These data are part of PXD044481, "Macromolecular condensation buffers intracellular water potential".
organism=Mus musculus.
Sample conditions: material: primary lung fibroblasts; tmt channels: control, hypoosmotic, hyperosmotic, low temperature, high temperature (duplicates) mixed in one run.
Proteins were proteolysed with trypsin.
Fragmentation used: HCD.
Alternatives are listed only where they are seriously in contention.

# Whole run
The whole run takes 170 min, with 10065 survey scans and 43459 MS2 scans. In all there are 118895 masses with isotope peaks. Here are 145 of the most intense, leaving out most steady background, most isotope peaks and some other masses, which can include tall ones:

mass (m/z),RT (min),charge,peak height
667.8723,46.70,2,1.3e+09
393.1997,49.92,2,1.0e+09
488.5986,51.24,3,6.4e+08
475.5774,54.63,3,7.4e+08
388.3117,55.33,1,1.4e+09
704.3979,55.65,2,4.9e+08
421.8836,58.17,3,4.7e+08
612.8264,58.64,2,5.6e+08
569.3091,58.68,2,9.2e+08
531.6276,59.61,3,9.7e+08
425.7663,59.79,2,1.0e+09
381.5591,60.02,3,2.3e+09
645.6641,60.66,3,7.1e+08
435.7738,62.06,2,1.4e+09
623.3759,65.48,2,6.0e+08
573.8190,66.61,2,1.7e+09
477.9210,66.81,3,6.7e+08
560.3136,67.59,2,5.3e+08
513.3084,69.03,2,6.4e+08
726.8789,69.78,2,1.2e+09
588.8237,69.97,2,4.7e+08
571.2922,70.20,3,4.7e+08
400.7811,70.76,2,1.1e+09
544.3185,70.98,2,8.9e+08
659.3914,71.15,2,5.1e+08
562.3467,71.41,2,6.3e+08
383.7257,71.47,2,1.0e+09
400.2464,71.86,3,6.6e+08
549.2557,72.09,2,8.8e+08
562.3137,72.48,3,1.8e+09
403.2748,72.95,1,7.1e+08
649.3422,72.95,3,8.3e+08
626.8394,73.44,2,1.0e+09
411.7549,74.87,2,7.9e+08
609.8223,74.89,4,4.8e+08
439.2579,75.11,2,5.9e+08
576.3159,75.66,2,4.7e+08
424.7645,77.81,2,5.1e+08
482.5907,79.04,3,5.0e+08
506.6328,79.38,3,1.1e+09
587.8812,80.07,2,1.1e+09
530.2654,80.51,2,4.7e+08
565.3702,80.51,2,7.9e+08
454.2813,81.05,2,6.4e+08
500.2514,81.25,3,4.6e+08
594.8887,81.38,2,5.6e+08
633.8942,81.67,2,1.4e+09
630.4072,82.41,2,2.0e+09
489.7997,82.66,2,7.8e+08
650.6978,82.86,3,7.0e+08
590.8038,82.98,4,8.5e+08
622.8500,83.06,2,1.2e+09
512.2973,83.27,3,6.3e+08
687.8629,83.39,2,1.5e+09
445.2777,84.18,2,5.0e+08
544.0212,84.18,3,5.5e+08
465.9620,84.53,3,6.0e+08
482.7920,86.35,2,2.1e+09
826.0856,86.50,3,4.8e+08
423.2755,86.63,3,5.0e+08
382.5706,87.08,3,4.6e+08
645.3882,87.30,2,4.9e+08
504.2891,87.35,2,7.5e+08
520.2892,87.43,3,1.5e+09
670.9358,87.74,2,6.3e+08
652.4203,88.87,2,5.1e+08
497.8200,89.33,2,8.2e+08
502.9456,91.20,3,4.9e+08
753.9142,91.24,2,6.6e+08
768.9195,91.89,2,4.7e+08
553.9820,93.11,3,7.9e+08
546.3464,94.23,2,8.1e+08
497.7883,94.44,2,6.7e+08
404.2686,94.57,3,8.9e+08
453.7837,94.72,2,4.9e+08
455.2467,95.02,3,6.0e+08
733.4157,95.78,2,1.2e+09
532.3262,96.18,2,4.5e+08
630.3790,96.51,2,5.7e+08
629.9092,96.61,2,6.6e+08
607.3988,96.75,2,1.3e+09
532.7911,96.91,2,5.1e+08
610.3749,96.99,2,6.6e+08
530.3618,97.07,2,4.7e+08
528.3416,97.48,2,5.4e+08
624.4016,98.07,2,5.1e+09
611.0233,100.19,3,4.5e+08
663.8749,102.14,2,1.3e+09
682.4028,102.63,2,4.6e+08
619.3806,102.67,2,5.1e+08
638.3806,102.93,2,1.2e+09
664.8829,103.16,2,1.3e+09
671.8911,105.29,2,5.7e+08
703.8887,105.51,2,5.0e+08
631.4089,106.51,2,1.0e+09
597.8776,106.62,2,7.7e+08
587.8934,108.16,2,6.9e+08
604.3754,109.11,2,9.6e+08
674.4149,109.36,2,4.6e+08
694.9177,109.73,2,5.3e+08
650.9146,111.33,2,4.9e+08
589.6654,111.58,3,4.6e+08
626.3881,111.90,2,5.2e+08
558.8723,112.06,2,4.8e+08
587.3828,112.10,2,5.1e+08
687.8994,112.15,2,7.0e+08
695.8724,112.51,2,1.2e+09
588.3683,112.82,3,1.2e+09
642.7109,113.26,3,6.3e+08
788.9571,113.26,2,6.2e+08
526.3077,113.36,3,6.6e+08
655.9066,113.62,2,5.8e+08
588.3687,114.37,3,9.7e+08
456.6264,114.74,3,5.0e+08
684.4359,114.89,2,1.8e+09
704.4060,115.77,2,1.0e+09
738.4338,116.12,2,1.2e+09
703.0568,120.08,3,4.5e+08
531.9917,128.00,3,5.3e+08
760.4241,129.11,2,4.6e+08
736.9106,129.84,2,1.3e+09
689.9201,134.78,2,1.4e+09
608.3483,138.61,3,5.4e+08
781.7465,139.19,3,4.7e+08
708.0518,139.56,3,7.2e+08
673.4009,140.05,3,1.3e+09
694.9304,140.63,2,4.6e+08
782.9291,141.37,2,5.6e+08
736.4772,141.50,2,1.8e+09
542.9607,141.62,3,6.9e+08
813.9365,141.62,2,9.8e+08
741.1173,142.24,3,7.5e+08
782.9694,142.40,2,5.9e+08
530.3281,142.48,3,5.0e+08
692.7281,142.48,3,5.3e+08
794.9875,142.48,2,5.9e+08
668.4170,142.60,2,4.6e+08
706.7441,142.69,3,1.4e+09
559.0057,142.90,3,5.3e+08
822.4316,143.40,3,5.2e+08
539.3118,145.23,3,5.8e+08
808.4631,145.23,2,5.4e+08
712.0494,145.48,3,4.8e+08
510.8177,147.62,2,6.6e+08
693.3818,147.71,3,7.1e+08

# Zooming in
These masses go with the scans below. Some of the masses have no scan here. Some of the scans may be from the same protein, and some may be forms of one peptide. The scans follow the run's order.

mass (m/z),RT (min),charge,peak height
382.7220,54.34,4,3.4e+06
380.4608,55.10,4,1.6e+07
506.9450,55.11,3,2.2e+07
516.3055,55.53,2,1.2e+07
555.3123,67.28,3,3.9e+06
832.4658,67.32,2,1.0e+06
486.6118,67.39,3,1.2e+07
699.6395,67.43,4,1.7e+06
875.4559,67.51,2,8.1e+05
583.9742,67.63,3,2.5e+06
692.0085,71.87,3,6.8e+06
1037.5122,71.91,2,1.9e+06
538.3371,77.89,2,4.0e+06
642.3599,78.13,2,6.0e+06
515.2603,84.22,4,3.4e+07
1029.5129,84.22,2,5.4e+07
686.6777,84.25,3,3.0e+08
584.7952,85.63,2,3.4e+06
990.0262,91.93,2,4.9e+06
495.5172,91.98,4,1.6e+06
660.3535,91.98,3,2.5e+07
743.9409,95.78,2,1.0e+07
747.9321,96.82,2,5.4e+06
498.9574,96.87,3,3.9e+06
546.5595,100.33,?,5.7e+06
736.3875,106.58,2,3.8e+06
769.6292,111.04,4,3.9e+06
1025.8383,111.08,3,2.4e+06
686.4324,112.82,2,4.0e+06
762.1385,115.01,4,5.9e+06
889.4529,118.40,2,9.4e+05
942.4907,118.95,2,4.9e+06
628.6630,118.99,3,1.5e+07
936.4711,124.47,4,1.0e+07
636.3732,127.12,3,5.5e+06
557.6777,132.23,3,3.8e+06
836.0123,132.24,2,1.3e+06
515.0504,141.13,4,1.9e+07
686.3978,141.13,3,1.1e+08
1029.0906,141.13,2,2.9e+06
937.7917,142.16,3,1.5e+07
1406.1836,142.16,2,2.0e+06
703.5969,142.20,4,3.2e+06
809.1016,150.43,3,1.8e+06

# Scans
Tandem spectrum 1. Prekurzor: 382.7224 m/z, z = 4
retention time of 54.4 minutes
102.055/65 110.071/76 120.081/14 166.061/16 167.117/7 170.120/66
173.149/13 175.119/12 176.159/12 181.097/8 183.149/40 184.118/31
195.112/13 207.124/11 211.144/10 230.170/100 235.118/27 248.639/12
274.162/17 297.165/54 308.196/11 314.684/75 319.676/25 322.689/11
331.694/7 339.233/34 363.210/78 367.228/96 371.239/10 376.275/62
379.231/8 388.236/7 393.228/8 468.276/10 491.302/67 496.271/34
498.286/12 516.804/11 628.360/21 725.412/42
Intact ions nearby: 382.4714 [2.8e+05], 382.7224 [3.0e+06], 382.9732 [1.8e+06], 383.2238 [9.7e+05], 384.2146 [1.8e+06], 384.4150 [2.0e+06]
Likeliest peptide: (+229.16)-HEPPIPHDK(+229.16) (0.99)
Annotated peaks: [(102.06, "immonium E"), (110.07, "immonium H"), (167.12, "int. PP-CO"), (183.15, "int. PI-CO"), (184.12, "b1(2+)"), (195.11, "int. PP"), (207.12, "int. PH-CO"), (211.14, "int. PI"), (230.17, "whole tag"), (235.12, "int. PH"), (248.64, "b2(2+)"), (297.17, "b3(2+)"), (308.20, "int. PPI"), (314.68, "y3(2+)"), (339.23, "a1"), (363.21, "y4(2+)"), (367.23, "b1"), (376.28, "y1"), (393.23, "b5-H2O(2+)"), (468.28, "y6(2+)"), (491.30, "y2"), (496.27, "b2"), (516.80, "y7(2+)"), (628.36, "y3"), (725.41, "y4")]

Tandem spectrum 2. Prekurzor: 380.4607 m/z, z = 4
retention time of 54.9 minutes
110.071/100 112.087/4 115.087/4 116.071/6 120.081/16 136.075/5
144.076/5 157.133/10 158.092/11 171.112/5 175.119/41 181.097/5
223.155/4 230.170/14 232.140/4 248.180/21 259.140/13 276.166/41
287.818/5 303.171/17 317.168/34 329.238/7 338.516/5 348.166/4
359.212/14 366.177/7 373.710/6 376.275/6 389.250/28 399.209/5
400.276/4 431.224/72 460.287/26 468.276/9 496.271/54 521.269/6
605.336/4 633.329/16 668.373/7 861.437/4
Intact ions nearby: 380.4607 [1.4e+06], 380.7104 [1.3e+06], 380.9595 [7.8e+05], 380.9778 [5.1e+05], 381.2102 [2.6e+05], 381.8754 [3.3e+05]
Likeliest peptide: (+229.16)-EHHIDPTAITR (0.99)
Annotated peaks: [(110.07, "immonium H"), (112.09, "immonium R-NH3"), (158.09, "y1-NH3"), (175.12, "y1"), (230.17, "whole tag"), (259.14, "y2-NH3"), (276.17, "y2"), (287.82, "b5(3+)"), (317.17, "b3(2+)"), (359.21, "b1"), (366.18, "int. HID"), (373.71, "b4(2+)"), (389.25, "y3"), (431.22, "b5(2+)"), (460.29, "y4"), (468.28, "a2"), (496.27, "b2"), (521.27, "b7-H2O(2+)"), (605.34, "a3"), (633.33, "b3"), (861.44, "b5")]

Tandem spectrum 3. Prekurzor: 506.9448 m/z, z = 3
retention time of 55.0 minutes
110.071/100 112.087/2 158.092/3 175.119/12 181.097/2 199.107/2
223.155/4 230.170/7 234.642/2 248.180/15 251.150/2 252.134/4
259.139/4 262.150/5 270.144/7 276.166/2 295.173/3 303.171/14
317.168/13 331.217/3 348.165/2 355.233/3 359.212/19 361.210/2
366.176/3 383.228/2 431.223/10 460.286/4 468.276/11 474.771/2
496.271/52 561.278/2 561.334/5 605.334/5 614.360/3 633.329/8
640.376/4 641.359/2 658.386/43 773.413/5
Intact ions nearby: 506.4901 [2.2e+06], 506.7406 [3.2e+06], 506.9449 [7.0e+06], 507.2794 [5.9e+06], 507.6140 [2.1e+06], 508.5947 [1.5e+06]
Same neutral mass as scan 2, in a different charge state and at about the same time. Shared peaks include that scan's b1, b2, b3, b3(2+), b5(2+), y1, y2 and y4.
Likeliest peptide: (+229.16)-EHHIDPTAITR (0.99)
Annotated peaks: [(110.07, "immonium H"), (112.09, "immonium R-NH3"), (158.09, "y1-NH3"), (175.12, "y1"), (181.10, "int. PT-H2O"), (199.11, "int. PT"), (223.16, "int. HI-CO"), (230.17, "whole tag"), (251.15, "int. HI"), (252.13, "int. PTA-H2O"), (259.14, "y2-NH3"), (270.14, "int. PTA"), (276.17, "y2"), (317.17, "b3(2+)"), (331.22, "a1"), (359.21, "b1"), (366.18, "int. HID"), (383.23, "int. PTAI"), (431.22, "b5(2+)"), (460.29, "y4"), (468.28, "a2"), (496.27, "b2"), (561.33, "y5"), (605.33, "a3"), (633.33, "b3"), (640.38, "y6-H2O"), (641.36, "y6-NH3"), (658.39, "y6"), (773.41, "y7")]

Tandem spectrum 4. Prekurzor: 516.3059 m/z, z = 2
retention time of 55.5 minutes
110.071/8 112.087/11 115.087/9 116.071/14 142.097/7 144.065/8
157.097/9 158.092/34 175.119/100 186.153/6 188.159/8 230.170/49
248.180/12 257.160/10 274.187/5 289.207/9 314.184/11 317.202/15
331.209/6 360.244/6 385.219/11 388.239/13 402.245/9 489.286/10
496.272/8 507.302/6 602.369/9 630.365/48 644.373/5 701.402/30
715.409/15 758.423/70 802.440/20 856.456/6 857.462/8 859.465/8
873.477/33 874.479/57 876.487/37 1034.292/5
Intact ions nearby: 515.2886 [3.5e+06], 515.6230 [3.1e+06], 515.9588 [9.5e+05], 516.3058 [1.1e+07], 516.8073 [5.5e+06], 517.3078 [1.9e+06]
Likeliest peptide: (+229.16)-SAEIAGVR (0.95)
Annotated peaks: [(112.09, "immonium R-NH3"), (157.10, "int. GV"), (158.09, "y1-NH3"), (175.12, "y1"), (230.17, "whole tag"), (257.16, "y2-NH3"), (274.19, "y2"), (289.21, "a1"), (314.18, "y3-NH3"), (317.20, "b1"), (331.21, "y3"), (360.24, "a2"), (385.22, "y4-NH3"), (388.24, "b2"), (402.25, "y4"), (489.29, "a3"), (507.30, "precursor-H2O(2+)"), (602.37, "a4"), (630.37, "b4"), (644.37, "y6"), (701.40, "b5"), (715.41, "y7"), (758.42, "b6")]

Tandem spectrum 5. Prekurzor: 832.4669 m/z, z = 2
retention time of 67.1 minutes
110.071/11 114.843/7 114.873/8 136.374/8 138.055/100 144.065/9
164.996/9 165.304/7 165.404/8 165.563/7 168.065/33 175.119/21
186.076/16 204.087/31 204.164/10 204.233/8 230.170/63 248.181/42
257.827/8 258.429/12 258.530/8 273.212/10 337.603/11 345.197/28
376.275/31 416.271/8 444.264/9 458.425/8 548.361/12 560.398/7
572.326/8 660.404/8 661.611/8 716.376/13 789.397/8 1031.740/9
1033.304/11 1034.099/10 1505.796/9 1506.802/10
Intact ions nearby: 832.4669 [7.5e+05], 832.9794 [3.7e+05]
Likeliest peptide: (+229.16)-DVQGSTEASAIK(+229.16) (0.99)
Annotated peaks: [(230.17, "whole tag"), (345.20, "b1"), (376.28, "y1"), (416.27, "a2"), (444.26, "b2"), (560.40, "y3"), (572.33, "b3"), (716.38, "b5")]

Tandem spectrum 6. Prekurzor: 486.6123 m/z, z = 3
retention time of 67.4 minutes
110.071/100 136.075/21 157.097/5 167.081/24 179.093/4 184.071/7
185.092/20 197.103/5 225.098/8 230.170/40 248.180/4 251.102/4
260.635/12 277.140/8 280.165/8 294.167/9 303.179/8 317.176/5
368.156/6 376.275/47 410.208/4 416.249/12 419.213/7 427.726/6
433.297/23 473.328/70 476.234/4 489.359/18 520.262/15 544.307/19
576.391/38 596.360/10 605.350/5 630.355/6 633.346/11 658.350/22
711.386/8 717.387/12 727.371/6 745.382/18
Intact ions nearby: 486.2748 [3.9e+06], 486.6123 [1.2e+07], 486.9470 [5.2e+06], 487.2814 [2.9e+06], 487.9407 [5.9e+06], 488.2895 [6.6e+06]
Likeliest peptide: (+229.16)-WQNSHSIK(+229.16) (0.99)
Annotated peaks: [(110.07, "immonium H"), (197.10, "int. SH-CO"), (225.10, "int. SH"), (230.17, "whole tag"), (376.28, "y1"), (416.25, "b1"), (476.23, "b6-H2O(2+)"), (489.36, "y2"), (544.31, "b2"), (576.39, "y3"), (630.36, "a3"), (658.35, "b3"), (717.39, "a4"), (727.37, "b4-H2O"), (745.38, "b4")]

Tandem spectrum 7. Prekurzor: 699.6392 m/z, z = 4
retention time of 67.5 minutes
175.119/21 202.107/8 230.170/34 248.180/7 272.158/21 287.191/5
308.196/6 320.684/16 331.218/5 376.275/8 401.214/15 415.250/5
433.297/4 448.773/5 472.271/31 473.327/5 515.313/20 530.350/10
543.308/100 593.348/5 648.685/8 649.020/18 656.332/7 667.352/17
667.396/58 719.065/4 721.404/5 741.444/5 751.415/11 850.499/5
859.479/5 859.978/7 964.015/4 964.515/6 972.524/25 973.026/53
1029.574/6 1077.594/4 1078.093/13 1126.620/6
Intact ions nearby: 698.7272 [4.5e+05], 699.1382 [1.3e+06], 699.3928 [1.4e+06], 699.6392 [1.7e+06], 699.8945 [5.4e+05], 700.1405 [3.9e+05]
Likeliest peptide: (+229.16)-GQGAPPLPESEK(+229.16)EK(+229.16)QEPER at M+2 (0.99)
Annotated peaks: [(175.12, "y1"), (230.17, "whole tag"), (287.19, "b1"), (308.20, "int. PPL"), (401.21, "y3"), (415.25, "b2"), (472.27, "b3"), (515.31, "a4"), (543.31, "b4"), (648.69, "y12(3+)"), (649.02, "y12(3+) 13C"), (850.50, "b7"), (859.48, "y10(2+)"), (859.98, "y10(2+) 13C"), (964.02, "y12-NH3(2+)"), (964.52, "y12-NH3(2+) 13C"), (972.52, "y12(2+)"), (973.03, "y12(2+) 13C"), (1077.59, "y14(2+)"), (1078.09, "y14(2+) 13C")]

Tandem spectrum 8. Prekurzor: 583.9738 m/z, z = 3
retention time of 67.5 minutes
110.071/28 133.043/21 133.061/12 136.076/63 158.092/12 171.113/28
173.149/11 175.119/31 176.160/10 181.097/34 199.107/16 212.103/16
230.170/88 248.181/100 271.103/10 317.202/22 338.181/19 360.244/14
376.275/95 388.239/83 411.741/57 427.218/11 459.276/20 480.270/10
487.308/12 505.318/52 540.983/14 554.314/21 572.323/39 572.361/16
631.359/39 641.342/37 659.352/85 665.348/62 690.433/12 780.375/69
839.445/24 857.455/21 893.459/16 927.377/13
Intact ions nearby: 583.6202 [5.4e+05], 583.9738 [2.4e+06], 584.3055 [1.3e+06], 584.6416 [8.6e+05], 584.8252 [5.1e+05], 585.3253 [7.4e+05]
Likeliest peptide: (+229.16)-SAPSSPTLDC(+57.02)EK(+229.16) (0.99)
Annotated peaks: [(133.04, "immonium C(cam)"), (171.11, "int. PT-CO"), (181.10, "int. PT-H2O"), (199.11, "int. PT"), (230.17, "whole tag"), (317.20, "b1"), (360.24, "a2"), (376.28, "y1"), (388.24, "b2"), (427.22, "int. PTLD"), (487.31, "y2-H2O"), (505.32, "y2"), (554.31, "b4-H2O"), (572.32, "b4"), (631.36, "a5"), (641.34, "b5-H2O"), (659.35, "b5"), (665.35, "y3"), (780.38, "y4"), (839.45, "b7-H2O"), (857.46, "b7"), (893.46, "y5")]

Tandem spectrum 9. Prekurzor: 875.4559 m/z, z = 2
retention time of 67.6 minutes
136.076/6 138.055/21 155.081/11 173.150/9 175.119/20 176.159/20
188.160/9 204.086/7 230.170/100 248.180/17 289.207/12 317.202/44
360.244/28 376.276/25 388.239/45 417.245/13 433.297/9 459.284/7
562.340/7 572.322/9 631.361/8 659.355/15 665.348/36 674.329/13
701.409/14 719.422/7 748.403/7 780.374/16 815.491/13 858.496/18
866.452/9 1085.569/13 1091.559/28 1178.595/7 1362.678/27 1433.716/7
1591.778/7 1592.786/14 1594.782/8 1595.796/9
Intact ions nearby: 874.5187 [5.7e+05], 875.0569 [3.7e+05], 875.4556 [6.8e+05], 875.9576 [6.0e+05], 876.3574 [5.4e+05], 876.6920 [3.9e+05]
The same neutral mass as scan 8, at another charge and at about the same time. Shared peaks include scan 8's b1, b2, b4, b5, y1, y3 and y4.
Likeliest peptide: (+229.16)-SAPSSPTLDC(+57.02)EK(+229.16) (0.99)
Annotated peaks: [(230.17, "whole tag"), (289.21, "a1"), (317.20, "b1"), (360.24, "a2"), (376.28, "y1"), (388.24, "b2"), (572.32, "b4"), (631.36, "a5"), (659.36, "b5"), (665.35, "y3"), (780.37, "y4"), (866.45, "precursor-H2O(2+)"), (1085.57, "b9"), (1091.56, "y7"), (1178.60, "y8"), (1362.68, "y10"), (1433.72, "y11")]

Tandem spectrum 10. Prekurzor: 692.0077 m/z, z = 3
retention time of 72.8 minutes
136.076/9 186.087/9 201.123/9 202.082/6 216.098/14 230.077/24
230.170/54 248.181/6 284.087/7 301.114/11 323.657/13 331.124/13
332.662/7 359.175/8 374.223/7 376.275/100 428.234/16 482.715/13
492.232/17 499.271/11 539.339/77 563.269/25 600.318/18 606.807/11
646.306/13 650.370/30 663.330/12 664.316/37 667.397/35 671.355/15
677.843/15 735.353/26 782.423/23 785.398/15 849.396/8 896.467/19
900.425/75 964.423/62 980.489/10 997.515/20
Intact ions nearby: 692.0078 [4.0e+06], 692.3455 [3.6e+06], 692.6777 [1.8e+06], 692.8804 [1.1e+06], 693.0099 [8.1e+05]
Likeliest peptide: (+229.16)-M(+15.99)DATANDITNDQYK(+229.16) (0.99)
Annotated peaks: [(136.08, "immonium Y"), (186.09, "int. AN"), (202.08, "int. ND-CO"), (216.10, "int. TN"), (230.08, "int. ND"), (230.17, "whole tag"), (301.11, "int. AND"), (331.12, "int. TND"), (376.28, "y1"), (428.23, "b2-CH4SO"), (492.23, "b2"), (499.27, "b3-CH4SO"), (539.34, "y2"), (563.27, "b3"), (600.32, "b4-CH4SO"), (646.31, "b4-H2O"), (650.37, "y3-NH3"), (664.32, "b4"), (667.40, "y3"), (671.36, "b5-CH4SO"), (735.35, "b5"), (782.42, "y4"), (785.40, "b6-CH4SO"), (849.40, "b6"), (896.47, "y5"), (900.43, "b7-CH4SO"), (964.42, "b7"), (980.49, "y6-NH3"), (997.52, "y6")]

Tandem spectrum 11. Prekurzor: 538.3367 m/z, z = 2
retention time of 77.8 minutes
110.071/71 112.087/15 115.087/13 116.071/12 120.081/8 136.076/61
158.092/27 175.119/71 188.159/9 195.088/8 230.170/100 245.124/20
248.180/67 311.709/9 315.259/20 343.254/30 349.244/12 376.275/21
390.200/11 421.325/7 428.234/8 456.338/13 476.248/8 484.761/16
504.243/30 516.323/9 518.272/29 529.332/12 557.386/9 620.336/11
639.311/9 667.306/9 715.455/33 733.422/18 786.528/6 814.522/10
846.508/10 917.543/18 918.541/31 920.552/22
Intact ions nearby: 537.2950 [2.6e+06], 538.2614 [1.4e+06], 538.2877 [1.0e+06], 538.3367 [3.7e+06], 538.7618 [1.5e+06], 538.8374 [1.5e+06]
Likeliest peptide: (+229.16)-LLTTGVSR (0.99)
Annotated peaks: [(112.09, "immonium R-NH3"), (158.09, "y1-NH3"), (175.12, "y1"), (230.17, "whole tag"), (245.12, "y2-NH3"), (315.26, "a1"), (343.25, "b1"), (456.34, "b2"), (529.33, "precursor-H2O(2+)"), (557.39, "b3"), (620.34, "y6"), (715.46, "b5"), (733.42, "y7"), (786.53, "a6"), (814.52, "b6")]

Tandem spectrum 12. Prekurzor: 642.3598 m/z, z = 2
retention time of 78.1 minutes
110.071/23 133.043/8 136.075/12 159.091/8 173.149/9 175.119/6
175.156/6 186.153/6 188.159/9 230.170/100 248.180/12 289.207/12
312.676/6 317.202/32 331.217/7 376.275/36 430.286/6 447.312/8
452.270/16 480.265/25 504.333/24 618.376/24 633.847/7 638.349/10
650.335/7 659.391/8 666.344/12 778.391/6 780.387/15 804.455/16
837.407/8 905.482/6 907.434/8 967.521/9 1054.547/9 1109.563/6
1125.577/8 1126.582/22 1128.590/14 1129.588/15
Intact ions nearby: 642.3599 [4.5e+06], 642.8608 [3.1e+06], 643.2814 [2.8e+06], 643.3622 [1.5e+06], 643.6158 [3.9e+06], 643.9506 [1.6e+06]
Likeliest peptide: (+229.16)-SYWNGAK(+229.16) (0.99)
Annotated peaks: [(136.08, "immonium Y"), (159.09, "immonium W"), (230.17, "whole tag"), (289.21, "a1"), (317.20, "b1"), (376.28, "y1"), (430.29, "y2-NH3"), (447.31, "y2"), (452.27, "a2"), (480.27, "b2"), (504.33, "y3"), (618.38, "y4"), (633.85, "precursor-NH3(2+)"), (638.35, "a3"), (666.34, "b3"), (780.39, "b4"), (804.46, "y5"), (837.41, "b5"), (967.52, "y6")]

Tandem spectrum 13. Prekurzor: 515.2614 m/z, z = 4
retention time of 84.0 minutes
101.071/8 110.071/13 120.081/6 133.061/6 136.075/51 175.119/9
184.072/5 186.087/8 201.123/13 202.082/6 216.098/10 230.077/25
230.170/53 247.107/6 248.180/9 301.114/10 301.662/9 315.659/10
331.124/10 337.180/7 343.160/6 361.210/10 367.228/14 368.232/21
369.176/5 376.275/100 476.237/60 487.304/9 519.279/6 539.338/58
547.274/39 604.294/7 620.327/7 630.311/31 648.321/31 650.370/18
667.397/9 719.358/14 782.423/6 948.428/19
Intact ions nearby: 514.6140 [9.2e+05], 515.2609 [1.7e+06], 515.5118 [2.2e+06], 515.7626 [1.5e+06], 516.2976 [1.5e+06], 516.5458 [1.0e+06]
Against scan 10, the neutral mass is about 15.98 Da lighter. Shared peaks include that scan's y1, y2, y3 and y4. Shifted by that mass: that scan's b2 to 476.24, b3 to 547.27, b4 to 648.32, b5 to 719.36, b7 to 948.43.
Likeliest peptide: (+229.16)-MDATANDITNDQYK(+229.16) (0.99)
Annotated peaks: [(101.07, "immonium Q"), (136.08, "immonium Y"), (186.09, "int. AN"), (202.08, "int. ND-CO"), (216.10, "int. TN"), (230.08, "int. ND"), (230.17, "whole tag"), (301.11, "int. AND"), (331.12, "int. TND"), (343.16, "int. NDI"), (361.21, "b1"), (376.28, "y1"), (476.24, "b2"), (519.28, "a3"), (539.34, "y2"), (547.27, "b3"), (620.33, "a4"), (630.31, "b4-H2O"), (648.32, "b4"), (650.37, "y3-NH3"), (667.40, "y3"), (719.36, "b5"), (782.42, "y4"), (948.43, "b7")]

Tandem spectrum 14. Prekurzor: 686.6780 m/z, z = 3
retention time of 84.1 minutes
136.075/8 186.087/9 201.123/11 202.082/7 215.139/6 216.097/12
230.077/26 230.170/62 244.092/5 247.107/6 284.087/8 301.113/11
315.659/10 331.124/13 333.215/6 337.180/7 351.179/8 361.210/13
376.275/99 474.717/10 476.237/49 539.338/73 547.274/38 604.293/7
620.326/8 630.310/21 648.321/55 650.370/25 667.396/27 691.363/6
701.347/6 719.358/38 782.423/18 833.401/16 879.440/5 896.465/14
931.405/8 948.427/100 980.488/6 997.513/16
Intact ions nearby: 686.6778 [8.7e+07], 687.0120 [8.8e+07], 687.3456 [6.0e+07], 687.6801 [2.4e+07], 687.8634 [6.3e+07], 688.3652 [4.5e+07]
Same neutral mass as scan 13, in a different charge state and at about the same time. Shared peaks include scan 13's b3, b4, b5, b7, y1, y2, y3 and y4.
Likeliest peptide: (+229.16)-MDATANDITNDQYK(+229.16) (0.99)
Annotated peaks: [(136.08, "immonium Y"), (186.09, "int. AN"), (202.08, "int. ND-CO"), (215.14, "int. IT"), (216.10, "int. TN"), (230.08, "int. ND"), (230.17, "whole tag"), (244.09, "int. DQ"), (301.11, "int. AND"), (331.12, "int. TND"), (333.22, "a1"), (361.21, "b1"), (376.28, "y1"), (476.24, "b2"), (539.34, "y2"), (547.27, "b3"), (620.33, "a4"), (630.31, "b4-H2O"), (648.32, "b4"), (650.37, "y3-NH3"), (667.40, "y3"), (691.36, "a5"), (701.35, "b5-H2O"), (719.36, "b5"), (782.42, "y4"), (833.40, "b6"), (879.44, "y5-NH3"), (896.47, "y5"), (931.41, "b7-NH3"), (948.43, "b7"), (980.49, "y6-NH3"), (997.51, "y6")]

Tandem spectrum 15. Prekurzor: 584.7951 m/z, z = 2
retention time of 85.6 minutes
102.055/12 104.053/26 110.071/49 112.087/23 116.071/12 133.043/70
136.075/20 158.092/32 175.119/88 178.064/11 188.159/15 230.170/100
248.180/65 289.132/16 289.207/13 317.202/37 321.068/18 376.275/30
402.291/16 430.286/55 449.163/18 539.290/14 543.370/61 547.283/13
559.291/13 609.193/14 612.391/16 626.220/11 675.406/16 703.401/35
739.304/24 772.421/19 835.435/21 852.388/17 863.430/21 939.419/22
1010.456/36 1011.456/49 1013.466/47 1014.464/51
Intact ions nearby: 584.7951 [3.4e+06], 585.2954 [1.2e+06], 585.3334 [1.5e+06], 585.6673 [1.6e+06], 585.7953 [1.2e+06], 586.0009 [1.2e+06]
Likeliest peptide: (+229.16)-SILC(+57.02)C(+57.02)MR (0.99)
Annotated peaks: [(104.05, "immonium M"), (112.09, "immonium R-NH3"), (133.04, "immonium C(cam)"), (158.09, "y1-NH3"), (175.12, "y1"), (230.17, "whole tag"), (289.13, "y2-NH3"), (289.21, "a1"), (317.20, "b1"), (402.29, "a2"), (430.29, "b2"), (449.16, "y3-NH3"), (543.37, "b3"), (609.19, "y4-NH3"), (626.22, "y4"), (675.41, "a4"), (703.40, "b4"), (739.30, "y5"), (835.44, "a5"), (852.39, "y6"), (863.43, "b5")]

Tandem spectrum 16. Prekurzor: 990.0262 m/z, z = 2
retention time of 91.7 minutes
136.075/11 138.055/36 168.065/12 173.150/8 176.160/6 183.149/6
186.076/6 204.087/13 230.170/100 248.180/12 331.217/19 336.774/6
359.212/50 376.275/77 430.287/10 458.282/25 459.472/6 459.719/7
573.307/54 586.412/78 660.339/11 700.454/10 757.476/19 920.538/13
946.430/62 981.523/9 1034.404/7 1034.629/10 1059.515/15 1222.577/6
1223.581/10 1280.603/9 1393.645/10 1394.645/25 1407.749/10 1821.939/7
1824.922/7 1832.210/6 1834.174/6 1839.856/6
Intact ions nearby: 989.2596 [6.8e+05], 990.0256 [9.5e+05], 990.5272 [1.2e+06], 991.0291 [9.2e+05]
Likeliest peptide: (+229.16)-EVDSGNDIYGNPIK(+229.16) (0.99)
Annotated peaks: [(136.08, "immonium Y"), (230.17, "whole tag"), (331.22, "a1"), (359.21, "b1"), (376.28, "y1"), (430.29, "a2"), (458.28, "b2"), (573.31, "b3"), (586.41, "y3"), (660.34, "b4"), (700.45, "y4"), (757.48, "y5"), (920.54, "y6"), (946.43, "b7"), (1059.52, "b8"), (1222.58, "b9"), (1393.65, "b11")]

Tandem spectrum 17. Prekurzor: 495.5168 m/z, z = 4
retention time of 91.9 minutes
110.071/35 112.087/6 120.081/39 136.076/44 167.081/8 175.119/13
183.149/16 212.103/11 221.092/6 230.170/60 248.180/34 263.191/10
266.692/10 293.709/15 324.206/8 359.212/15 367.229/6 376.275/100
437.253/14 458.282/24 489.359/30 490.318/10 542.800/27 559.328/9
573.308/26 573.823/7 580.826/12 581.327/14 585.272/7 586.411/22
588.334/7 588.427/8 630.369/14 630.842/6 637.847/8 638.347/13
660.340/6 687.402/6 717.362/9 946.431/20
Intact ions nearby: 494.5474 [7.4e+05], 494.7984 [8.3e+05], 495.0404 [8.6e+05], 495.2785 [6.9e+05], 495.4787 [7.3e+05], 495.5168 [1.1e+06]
The same neutral mass as scan 16, in a different charge state and at about the same time. Shared peaks include that scan's b1, b2, b3, b4, b7, y1 and y3.
Likeliest peptide: (+229.16)-EVDSGNDIYGNPIK(+229.16) (0.99)
Annotated peaks: [(136.08, "immonium Y"), (212.10, "int. NP"), (221.09, "int. YG"), (230.17, "whole tag"), (293.71, "y3(2+)"), (359.21, "b1"), (376.28, "y1"), (458.28, "b2"), (489.36, "y2"), (573.31, "b3"), (586.41, "y3"), (660.34, "b4"), (717.36, "b5"), (946.43, "b7")]

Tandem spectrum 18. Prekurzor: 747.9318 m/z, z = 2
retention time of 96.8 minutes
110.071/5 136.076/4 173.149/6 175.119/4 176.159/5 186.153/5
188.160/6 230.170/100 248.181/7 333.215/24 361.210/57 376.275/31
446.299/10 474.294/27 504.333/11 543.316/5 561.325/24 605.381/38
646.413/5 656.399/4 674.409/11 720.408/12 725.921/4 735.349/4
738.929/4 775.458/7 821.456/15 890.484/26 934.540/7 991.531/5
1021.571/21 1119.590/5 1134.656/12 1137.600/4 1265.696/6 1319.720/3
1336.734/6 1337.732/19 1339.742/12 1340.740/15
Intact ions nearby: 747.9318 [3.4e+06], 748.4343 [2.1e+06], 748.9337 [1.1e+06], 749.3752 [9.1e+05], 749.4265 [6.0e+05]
Likeliest peptide: (+229.16)-MISLTDTQK(+229.16) (0.99)
Annotated peaks: [(230.17, "whole tag"), (333.22, "a1"), (361.21, "b1"), (376.28, "y1"), (446.30, "a2"), (474.29, "b2"), (504.33, "y2"), (543.32, "b3-H2O"), (561.33, "b3"), (605.38, "y3"), (646.41, "a4"), (656.40, "b4-H2O"), (674.41, "b4"), (720.41, "y4"), (738.93, "precursor-H2O(2+)"), (775.46, "b5"), (821.46, "y5"), (890.48, "b6"), (934.54, "y6"), (991.53, "b7"), (1021.57, "y7"), (1119.59, "b8"), (1134.66, "y8")]

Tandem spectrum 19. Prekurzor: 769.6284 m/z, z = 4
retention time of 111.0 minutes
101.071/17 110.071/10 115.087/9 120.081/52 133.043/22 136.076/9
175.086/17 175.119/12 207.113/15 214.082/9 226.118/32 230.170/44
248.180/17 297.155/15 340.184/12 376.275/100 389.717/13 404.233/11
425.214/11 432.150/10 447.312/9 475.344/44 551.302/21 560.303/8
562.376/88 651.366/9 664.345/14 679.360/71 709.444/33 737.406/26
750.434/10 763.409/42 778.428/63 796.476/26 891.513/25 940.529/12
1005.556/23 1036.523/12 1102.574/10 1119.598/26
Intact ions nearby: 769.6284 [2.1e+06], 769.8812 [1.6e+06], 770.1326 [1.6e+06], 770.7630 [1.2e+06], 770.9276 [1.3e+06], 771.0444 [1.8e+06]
Likeliest peptide: (+229.16)-SSFQVLNNPQAQQGC(+57.02)SC(+57.02)GSSFSVK(+229.16) (0.99)
Annotated peaks: [(101.07, "immonium Q"), (120.08, "immonium F"), (133.04, "immonium C(cam)"), (226.12, "int. PQ"), (230.17, "whole tag"), (297.16, "int. PQA"), (376.28, "y1"), (404.23, "b2"), (425.21, "int. PQAQ"), (475.34, "y2"), (551.30, "b3"), (562.38, "y3"), (651.37, "a4"), (679.36, "b4"), (709.44, "y4"), (750.43, "a5"), (778.43, "b5"), (796.48, "y5"), (891.51, "b6"), (940.53, "y7"), (1005.56, "b7"), (1102.57, "b8-NH3"), (1119.60, "b8")]

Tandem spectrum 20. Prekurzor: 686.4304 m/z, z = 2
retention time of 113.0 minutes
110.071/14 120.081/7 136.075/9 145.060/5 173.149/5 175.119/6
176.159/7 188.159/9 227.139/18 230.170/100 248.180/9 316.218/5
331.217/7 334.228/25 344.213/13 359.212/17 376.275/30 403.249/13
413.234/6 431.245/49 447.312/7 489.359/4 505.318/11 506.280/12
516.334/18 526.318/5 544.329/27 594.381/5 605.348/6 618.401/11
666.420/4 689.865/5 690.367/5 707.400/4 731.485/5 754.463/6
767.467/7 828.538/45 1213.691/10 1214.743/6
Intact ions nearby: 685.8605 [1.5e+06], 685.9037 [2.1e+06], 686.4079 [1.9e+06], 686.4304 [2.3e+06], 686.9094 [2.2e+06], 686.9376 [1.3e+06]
Likeliest peptide: (+229.16)-NSIPLLEK(+229.16) (0.99)
Annotated peaks: [(230.17, "whole tag"), (316.22, "a1"), (344.21, "b1"), (376.28, "y1"), (403.25, "a2"), (413.23, "b2-H2O"), (431.25, "b2"), (505.32, "y2"), (516.33, "a3"), (526.32, "b3-H2O"), (544.33, "b3"), (618.40, "y3"), (731.49, "y4"), (754.46, "b5"), (828.54, "y5")]

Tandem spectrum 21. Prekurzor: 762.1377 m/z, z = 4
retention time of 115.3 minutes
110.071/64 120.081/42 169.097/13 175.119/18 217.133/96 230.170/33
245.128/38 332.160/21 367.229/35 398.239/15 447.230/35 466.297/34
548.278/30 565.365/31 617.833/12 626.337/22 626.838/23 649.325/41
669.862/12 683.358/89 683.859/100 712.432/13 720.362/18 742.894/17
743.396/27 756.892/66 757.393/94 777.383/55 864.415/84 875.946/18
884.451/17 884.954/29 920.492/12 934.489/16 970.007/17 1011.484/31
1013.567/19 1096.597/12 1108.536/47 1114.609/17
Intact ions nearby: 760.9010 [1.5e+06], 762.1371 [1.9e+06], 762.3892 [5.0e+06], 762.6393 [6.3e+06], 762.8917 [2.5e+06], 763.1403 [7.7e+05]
Likeliest peptide: (+229.16)-HVVFTAETHNFPTGVAPFSGATTGTGGR (0.99)
Annotated peaks: [(110.07, "immonium H"), (120.08, "immonium F"), (169.10, "int. AP"), (175.12, "y1"), (217.13, "int. FP-CO"), (230.17, "whole tag"), (245.13, "int. FP"), (332.16, "int. PFS"), (367.23, "b1"), (398.24, "b5-H2O(2+)"), (447.23, "y5"), (466.30, "b2"), (548.28, "y6"), (565.37, "b3"), (626.34, "b9(2+)"), (626.84, "b9(2+) 13C"), (649.33, "y7"), (683.36, "b10(2+)"), (683.86, "b10(2+) 13C"), (712.43, "b4"), (720.36, "y8"), (756.89, "b11(2+)"), (757.39, "b11(2+) 13C"), (777.38, "y9"), (864.42, "y10"), (875.95, "b14-NH3(2+)"), (884.45, "b14(2+)"), (884.95, "b14(2+) 13C"), (1011.48, "y11"), (1013.57, "b7"), (1096.60, "b8-H2O"), (1108.54, "y12"), (1114.61, "b8")]

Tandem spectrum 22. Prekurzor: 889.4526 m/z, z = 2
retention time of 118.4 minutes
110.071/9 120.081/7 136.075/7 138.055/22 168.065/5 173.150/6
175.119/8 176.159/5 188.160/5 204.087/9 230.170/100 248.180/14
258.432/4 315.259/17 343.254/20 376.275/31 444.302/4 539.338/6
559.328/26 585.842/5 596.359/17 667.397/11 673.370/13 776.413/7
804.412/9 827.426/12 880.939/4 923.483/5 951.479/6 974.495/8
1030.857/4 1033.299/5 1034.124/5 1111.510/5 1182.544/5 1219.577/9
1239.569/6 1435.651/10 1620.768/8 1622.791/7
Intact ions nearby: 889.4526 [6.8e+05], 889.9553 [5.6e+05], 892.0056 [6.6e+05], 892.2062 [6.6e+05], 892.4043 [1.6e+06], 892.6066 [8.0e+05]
Likeliest peptide: (+229.16)-ITDNMFC(+57.02)AGYK(+229.16) (0.90)
Annotated peaks: [(120.08, "immonium F"), (136.08, "immonium Y"), (230.17, "whole tag"), (315.26, "a1"), (343.25, "b1"), (376.28, "y1"), (444.30, "b2"), (539.34, "y2"), (559.33, "b3"), (596.36, "y3"), (667.40, "y4"), (673.37, "b4"), (776.41, "a5"), (804.41, "b5"), (827.43, "y5"), (880.94, "precursor-NH3(2+)"), (923.48, "a6"), (951.48, "b6"), (974.50, "y6"), (1111.51, "b7"), (1182.54, "b8"), (1219.58, "y8"), (1239.57, "b9"), (1435.65, "y10")]

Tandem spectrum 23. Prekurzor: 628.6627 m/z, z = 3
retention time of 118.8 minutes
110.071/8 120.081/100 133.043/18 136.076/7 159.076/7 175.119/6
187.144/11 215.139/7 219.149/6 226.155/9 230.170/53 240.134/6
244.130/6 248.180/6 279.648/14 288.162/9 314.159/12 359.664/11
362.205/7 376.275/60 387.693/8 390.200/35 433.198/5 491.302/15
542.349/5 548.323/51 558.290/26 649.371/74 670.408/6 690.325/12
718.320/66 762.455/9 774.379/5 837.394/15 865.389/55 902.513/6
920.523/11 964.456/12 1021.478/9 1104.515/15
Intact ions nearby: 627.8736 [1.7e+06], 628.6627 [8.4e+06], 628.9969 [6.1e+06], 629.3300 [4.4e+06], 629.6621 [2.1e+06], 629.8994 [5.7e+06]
Likeliest peptide: (+229.16)-C(+57.02)PAC(+57.02)FVGTITGDK(+229.16) (0.99)
Annotated peaks: [(120.08, "immonium F"), (133.04, "immonium C(cam)"), (159.08, "int. GT"), (187.14, "int. TI-CO"), (215.14, "int. TI"), (230.17, "whole tag"), (362.21, "a1"), (376.28, "y1"), (390.20, "b1"), (491.30, "y2"), (548.32, "y3"), (558.29, "b3"), (649.37, "y4"), (690.33, "a4"), (718.32, "b4"), (762.46, "y5"), (837.39, "a5"), (865.39, "b5"), (902.51, "y7-H2O"), (920.52, "y7"), (964.46, "b6"), (1021.48, "b7"), (1104.52, "b8-H2O")]

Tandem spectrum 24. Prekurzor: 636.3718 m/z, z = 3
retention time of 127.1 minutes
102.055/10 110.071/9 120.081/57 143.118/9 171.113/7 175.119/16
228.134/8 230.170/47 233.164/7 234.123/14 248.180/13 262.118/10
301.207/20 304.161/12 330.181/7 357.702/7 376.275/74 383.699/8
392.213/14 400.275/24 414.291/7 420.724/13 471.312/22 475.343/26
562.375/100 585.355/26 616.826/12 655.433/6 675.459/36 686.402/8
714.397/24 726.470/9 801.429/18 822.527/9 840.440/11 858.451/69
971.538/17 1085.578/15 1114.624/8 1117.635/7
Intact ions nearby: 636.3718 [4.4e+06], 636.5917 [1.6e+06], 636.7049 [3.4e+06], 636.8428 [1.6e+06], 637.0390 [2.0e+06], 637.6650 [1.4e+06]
Likeliest peptide: (+229.16)-AVANESGLNFISVK(+229.16) (0.99)
Annotated peaks: [(102.06, "immonium E"), (120.08, "immonium F"), (143.12, "int. VA-CO"), (171.11, "int. VA"), (228.13, "int. LN"), (230.17, "whole tag"), (234.12, "int. NF-CO"), (262.12, "int. NF"), (301.21, "b1"), (376.28, "y1"), (400.28, "b2"), (471.31, "b3"), (475.34, "y2"), (562.38, "y3"), (585.36, "b4"), (675.46, "y4"), (686.40, "a5"), (714.40, "b5"), (801.43, "b6"), (822.53, "y5"), (840.44, "b7-H2O"), (858.45, "b7"), (971.54, "b8"), (1085.58, "b9")]

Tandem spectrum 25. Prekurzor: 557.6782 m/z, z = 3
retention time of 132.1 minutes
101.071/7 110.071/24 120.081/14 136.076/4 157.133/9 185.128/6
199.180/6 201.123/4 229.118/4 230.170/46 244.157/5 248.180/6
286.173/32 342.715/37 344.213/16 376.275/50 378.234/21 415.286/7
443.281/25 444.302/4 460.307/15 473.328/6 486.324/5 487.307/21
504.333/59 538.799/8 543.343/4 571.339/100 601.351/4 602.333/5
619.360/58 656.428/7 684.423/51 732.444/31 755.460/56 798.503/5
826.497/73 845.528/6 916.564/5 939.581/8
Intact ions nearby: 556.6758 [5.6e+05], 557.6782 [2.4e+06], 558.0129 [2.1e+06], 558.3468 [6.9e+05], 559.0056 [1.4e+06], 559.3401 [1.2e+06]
Likeliest peptide: (+229.16)-NVQIAAILDQK(+229.16) (0.99)
Annotated peaks: [(101.07, "immonium Q"), (157.13, "int. IA-CO"), (185.13, "int. IA"), (201.12, "int. LD-CO"), (229.12, "int. LD"), (230.17, "whole tag"), (244.16, "y2-NH3(2+)"), (344.21, "b1"), (376.28, "y1"), (415.29, "a2"), (443.28, "b2"), (486.32, "y2-H2O"), (487.31, "y2-NH3"), (504.33, "y2"), (543.34, "a3"), (571.34, "b3"), (601.35, "y3-H2O"), (602.33, "y3-NH3"), (619.36, "y3"), (656.43, "a4"), (684.42, "b4"), (732.44, "y4"), (755.46, "b5"), (798.50, "a6"), (826.50, "b6"), (845.53, "y5"), (916.56, "y6"), (939.58, "b7")]

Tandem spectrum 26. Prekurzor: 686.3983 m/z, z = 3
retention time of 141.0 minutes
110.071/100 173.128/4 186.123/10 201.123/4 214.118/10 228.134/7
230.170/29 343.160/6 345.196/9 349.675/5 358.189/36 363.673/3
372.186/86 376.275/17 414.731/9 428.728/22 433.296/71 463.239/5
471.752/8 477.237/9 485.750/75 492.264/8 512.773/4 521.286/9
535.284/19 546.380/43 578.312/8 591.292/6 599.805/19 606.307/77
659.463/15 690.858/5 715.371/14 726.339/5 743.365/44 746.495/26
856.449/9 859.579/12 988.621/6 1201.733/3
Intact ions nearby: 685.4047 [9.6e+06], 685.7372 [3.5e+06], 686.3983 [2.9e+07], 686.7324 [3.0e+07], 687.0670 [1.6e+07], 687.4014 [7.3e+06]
Likeliest peptide: (+229.16)-DFNHINVELSLLGK(+229.16) (0.99)
Annotated peaks: [(110.07, "immonium H"), (173.13, "int. LS-CO"), (186.12, "int. NV-CO"), (201.12, "int. LS"), (214.12, "int. NV"), (228.13, "int. IN"), (230.17, "whole tag"), (343.16, "int. NVE"), (345.20, "b1"), (363.67, "b4-NH3(2+)"), (372.19, "b4(2+)"), (376.28, "y1"), (428.73, "b5(2+)"), (433.30, "y2"), (477.24, "b6-NH3(2+)"), (485.75, "b6(2+)"), (492.26, "b2"), (535.28, "b7(2+)"), (546.38, "y3"), (578.31, "a3"), (591.29, "b8-NH3(2+)"), (599.81, "b8(2+)"), (606.31, "b3"), (659.46, "y4"), (690.86, "b10-H2O(2+)"), (715.37, "a4"), (726.34, "b4-NH3"), (743.37, "b4"), (746.50, "y5"), (856.45, "b5"), (859.58, "y6"), (988.62, "y7"), (1201.73, "y9")]

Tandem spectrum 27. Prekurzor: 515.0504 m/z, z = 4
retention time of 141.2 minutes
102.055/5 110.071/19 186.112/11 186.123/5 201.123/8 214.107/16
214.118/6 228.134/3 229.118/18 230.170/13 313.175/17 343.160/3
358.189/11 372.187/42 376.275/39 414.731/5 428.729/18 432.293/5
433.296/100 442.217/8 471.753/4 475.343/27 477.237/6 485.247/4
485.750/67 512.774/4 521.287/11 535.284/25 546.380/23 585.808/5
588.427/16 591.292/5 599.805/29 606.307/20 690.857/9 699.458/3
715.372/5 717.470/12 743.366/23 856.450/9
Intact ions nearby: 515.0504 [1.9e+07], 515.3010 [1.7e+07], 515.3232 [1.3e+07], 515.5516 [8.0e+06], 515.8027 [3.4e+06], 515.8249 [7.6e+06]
The same neutral mass as scan 26, in a different charge state and at about the same time. The peaks in common include scan 26's b5, b5(2+), b6(2+), b7(2+), b8(2+), y1, y2 and y3.
Likeliest peptide: (+229.16)-DFNHINVELSLLGK(+229.16) (0.99)
Annotated peaks: [(102.06, "immonium E"), (110.07, "immonium H"), (186.12, "int. NV-CO"), (201.12, "int. LS"), (214.12, "int. NV"), (228.13, "int. IN"), (229.12, "int. VE"), (230.17, "whole tag"), (343.16, "int. NVE"), (372.19, "b4(2+)"), (376.28, "y1"), (428.73, "b5(2+)"), (433.30, "y2"), (477.24, "b6-NH3(2+)"), (485.75, "b6(2+)"), (535.28, "b7(2+)"), (546.38, "y3"), (591.29, "b8-NH3(2+)"), (599.81, "b8(2+)"), (606.31, "b3"), (690.86, "b10-H2O(2+)"), (715.37, "a4"), (743.37, "b4"), (856.45, "b5")]

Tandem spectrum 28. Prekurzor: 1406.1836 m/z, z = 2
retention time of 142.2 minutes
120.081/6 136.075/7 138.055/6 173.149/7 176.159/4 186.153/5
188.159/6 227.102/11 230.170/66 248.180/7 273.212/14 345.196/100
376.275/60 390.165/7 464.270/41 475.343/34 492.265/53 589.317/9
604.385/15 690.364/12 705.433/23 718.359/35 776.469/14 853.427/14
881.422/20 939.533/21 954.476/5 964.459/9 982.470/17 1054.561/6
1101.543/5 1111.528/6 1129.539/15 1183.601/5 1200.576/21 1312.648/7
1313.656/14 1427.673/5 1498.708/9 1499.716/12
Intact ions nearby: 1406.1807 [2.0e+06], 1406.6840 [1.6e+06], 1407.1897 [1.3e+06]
Likeliest peptide: (+229.16)-DFPEYTFAIADEEDYATEVK(+229.16) (0.99)
Annotated peaks: [(120.08, "immonium F"), (136.08, "immonium Y"), (227.10, "int. PE"), (230.17, "whole tag"), (345.20, "b1"), (376.28, "y1"), (390.17, "int. PEY"), (464.27, "a2"), (475.34, "y2"), (492.27, "b2"), (589.32, "b3"), (604.39, "y3"), (690.36, "a4"), (705.43, "y4"), (718.36, "b4"), (776.47, "y5"), (853.43, "a5"), (881.42, "b5"), (939.53, "y6"), (954.48, "a6"), (964.46, "b6-H2O"), (982.47, "b6"), (1054.56, "y7"), (1101.54, "a7"), (1111.53, "b7-H2O"), (1129.54, "b7"), (1183.60, "y8"), (1200.58, "b8"), (1312.65, "y9"), (1313.66, "b9"), (1427.67, "y10"), (1498.71, "y11"), (1499.72, "b11")]

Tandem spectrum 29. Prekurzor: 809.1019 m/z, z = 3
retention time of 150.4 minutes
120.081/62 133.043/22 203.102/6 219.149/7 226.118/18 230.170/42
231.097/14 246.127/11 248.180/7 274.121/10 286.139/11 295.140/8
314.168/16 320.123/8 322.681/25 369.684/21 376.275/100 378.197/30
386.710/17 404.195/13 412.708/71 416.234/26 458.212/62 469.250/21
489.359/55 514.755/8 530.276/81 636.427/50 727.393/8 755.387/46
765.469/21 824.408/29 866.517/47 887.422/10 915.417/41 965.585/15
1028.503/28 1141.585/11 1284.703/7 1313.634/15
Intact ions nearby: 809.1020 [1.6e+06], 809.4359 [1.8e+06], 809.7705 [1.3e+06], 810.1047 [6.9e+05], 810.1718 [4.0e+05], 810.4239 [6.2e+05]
Likeliest peptide: (+229.16)-ADNPQC(+57.02)LLGDFVTEFLK(+229.16) (0.99)
Annotated peaks: [(120.08, "immonium F"), (133.04, "immonium C(cam)"), (203.10, "int. TE-CO"), (226.12, "int. PQ"), (230.17, "whole tag"), (231.10, "int. TE"), (246.13, "int. C(+57.02)L-CO"), (274.12, "int. C(+57.02)L"), (286.14, "int. LGD"), (320.12, "int. GDF"), (376.28, "y1"), (416.23, "b2"), (489.36, "y2"), (530.28, "b3"), (636.43, "y3"), (727.39, "a5"), (755.39, "b5"), (765.47, "y4"), (866.52, "y5"), (887.42, "a6"), (915.42, "b6"), (965.59, "y6"), (1028.50, "b7"), (1141.59, "b8"), (1284.70, "y9"), (1313.63, "b10")]

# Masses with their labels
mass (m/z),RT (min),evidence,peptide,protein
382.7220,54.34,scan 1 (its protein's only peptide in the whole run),(+229.16)-HEPPIPHDK(+229.16),Slc38a10 (rests on one peptide)
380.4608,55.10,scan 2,(+229.16)-EHHIDPTAITR,Predicted gene 20431 (E9PY39)
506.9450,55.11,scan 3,(+229.16)-EHHIDPTAITR,Predicted gene 20431 (E9PY39)
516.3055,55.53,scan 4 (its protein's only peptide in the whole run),(+229.16)-SAEIAGVR,Mocs2 (rests on one peptide)
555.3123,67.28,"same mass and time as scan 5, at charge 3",(+229.16)-DVQGSTEASAIK(+229.16),Pdia4
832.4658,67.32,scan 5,(+229.16)-DVQGSTEASAIK(+229.16),Pdia4
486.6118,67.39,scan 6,(+229.16)-WQNSHSIK(+229.16),Predicted gene 20431 (E9PY39)
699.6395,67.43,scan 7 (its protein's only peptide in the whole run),(+229.16)-GQGAPPLPESEK(+229.16)EK(+229.16)QEPER at M+2,Slc38a10 (rests on one peptide)
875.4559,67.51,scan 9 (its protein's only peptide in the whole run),(+229.16)-SAPSSPTLDC(+57.02)EK(+229.16),Ndel1 (rests on one peptide)
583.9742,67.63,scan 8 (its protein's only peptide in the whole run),(+229.16)-SAPSSPTLDC(+57.02)EK(+229.16),Ndel1 (rests on one peptide)
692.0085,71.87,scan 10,(+229.16)-M(+15.99)DATANDITNDQYK(+229.16),Pdia4
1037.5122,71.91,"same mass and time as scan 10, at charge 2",(+229.16)-M(+15.99)DATANDITNDQYK(+229.16),Pdia4
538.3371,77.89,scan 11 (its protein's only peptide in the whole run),(+229.16)-LLTTGVSR,Coro2b (rests on one peptide)
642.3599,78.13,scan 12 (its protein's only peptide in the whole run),(+229.16)-SYWNGAK(+229.16),Lmbrd2 (rests on one peptide)
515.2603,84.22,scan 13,(+229.16)-MDATANDITNDQYK(+229.16),Pdia4
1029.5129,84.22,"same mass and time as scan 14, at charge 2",(+229.16)-MDATANDITNDQYK(+229.16),Pdia4
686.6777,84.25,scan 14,(+229.16)-MDATANDITNDQYK(+229.16),Pdia4
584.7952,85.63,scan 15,(+229.16)-SILC(+57.02)C(+57.02)MR,Ada
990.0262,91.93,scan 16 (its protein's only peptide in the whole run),(+229.16)-EVDSGNDIYGNPIK(+229.16),Timp2 (rests on one peptide)
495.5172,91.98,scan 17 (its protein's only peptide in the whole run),(+229.16)-EVDSGNDIYGNPIK(+229.16),Timp2 (rests on one peptide)
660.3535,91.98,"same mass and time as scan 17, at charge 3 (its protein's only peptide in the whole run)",(+229.16)-EVDSGNDIYGNPIK(+229.16),Timp2 (rests on one peptide)
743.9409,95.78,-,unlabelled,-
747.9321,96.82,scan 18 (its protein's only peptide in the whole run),(+229.16)-MISLTDTQK(+229.16),Golt1b (rests on one peptide)
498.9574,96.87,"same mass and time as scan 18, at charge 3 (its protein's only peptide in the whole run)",(+229.16)-MISLTDTQK(+229.16),Golt1b (rests on one peptide)
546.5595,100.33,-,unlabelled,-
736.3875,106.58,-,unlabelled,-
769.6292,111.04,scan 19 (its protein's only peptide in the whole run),(+229.16)-SSFQVLNNPQAQQGC(+57.02)SC(+57.02)GSSFSVK(+229.16),Isca2 (rests on one peptide)
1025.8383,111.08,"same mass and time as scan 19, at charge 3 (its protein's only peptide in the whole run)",(+229.16)-SSFQVLNNPQAQQGC(+57.02)SC(+57.02)GSSFSVK(+229.16),Isca2 (rests on one peptide)
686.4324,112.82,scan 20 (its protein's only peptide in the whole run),(+229.16)-NSIPLLEK(+229.16),Ttc7a (rests on one peptide)
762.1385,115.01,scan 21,(+229.16)-HVVFTAETHNFPTGVAPFSGATTGTGGR,Pfas
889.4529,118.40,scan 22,(+229.16)-ITDNMFC(+57.02)AGYK(+229.16),-
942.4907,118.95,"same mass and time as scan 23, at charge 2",(+229.16)-C(+57.02)PAC(+57.02)FVGTITGDK(+229.16),Pfas
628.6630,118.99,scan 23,(+229.16)-C(+57.02)PAC(+57.02)FVGTITGDK(+229.16),Pfas
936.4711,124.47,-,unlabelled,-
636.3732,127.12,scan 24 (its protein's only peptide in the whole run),(+229.16)-AVANESGLNFISVK(+229.16),Nvl (rests on one peptide)
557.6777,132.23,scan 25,(+229.16)-NVQIAAILDQK(+229.16),Rufy2
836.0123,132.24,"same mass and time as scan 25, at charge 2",(+229.16)-NVQIAAILDQK(+229.16),Rufy2
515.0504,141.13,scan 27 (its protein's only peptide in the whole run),(+229.16)-DFNHINVELSLLGK(+229.16),Rpl9 (rests on one peptide)
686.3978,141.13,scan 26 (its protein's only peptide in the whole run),(+229.16)-DFNHINVELSLLGK(+229.16),Rpl9 (rests on one peptide)
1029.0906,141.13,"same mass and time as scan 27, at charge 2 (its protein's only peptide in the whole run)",(+229.16)-DFNHINVELSLLGK(+229.16),Rpl9 (rests on one peptide)
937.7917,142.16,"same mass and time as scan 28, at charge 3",(+229.16)-DFPEYTFAIADEEDYATEVK(+229.16),Pdia4
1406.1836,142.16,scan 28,(+229.16)-DFPEYTFAIADEEDYATEVK(+229.16),Pdia4
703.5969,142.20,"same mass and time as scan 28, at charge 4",(+229.16)-DFPEYTFAIADEEDYATEVK(+229.16),Pdia4
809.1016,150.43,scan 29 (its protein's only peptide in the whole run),(+229.16)-ADNPQC(+57.02)LLGDFVTEFLK(+229.16),Rab3gap1 (rests on one peptide)

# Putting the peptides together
- Scans 1 and 7: 2 peptides of Solute carrier family 38 member 10 (Slc38a10, Q5I012). These scans cover residues 497-505 and 536-554 of its 1090 residues.
- Scans 2, 3 and 6: 2 peptides of Predicted gene 20431 (Gm20431, E9PY39). These scans cover residues 120-130 and 335-342 of its 371 residues.
- Scans 5, 10, 13, 14 and 28: 3 peptides of Protein disulfide-isomerase A4 (Pdia4, P08003). These scans cover residues 368-379, 437-456 and 576-589 of its 638 residues.
- Scans 21 and 23: 2 peptides of Phosphoribosylformylglycinamidine synthase (Pfas, Q5SUR0). These scans cover residues 303-330 and 584-596 of its 1337 residues.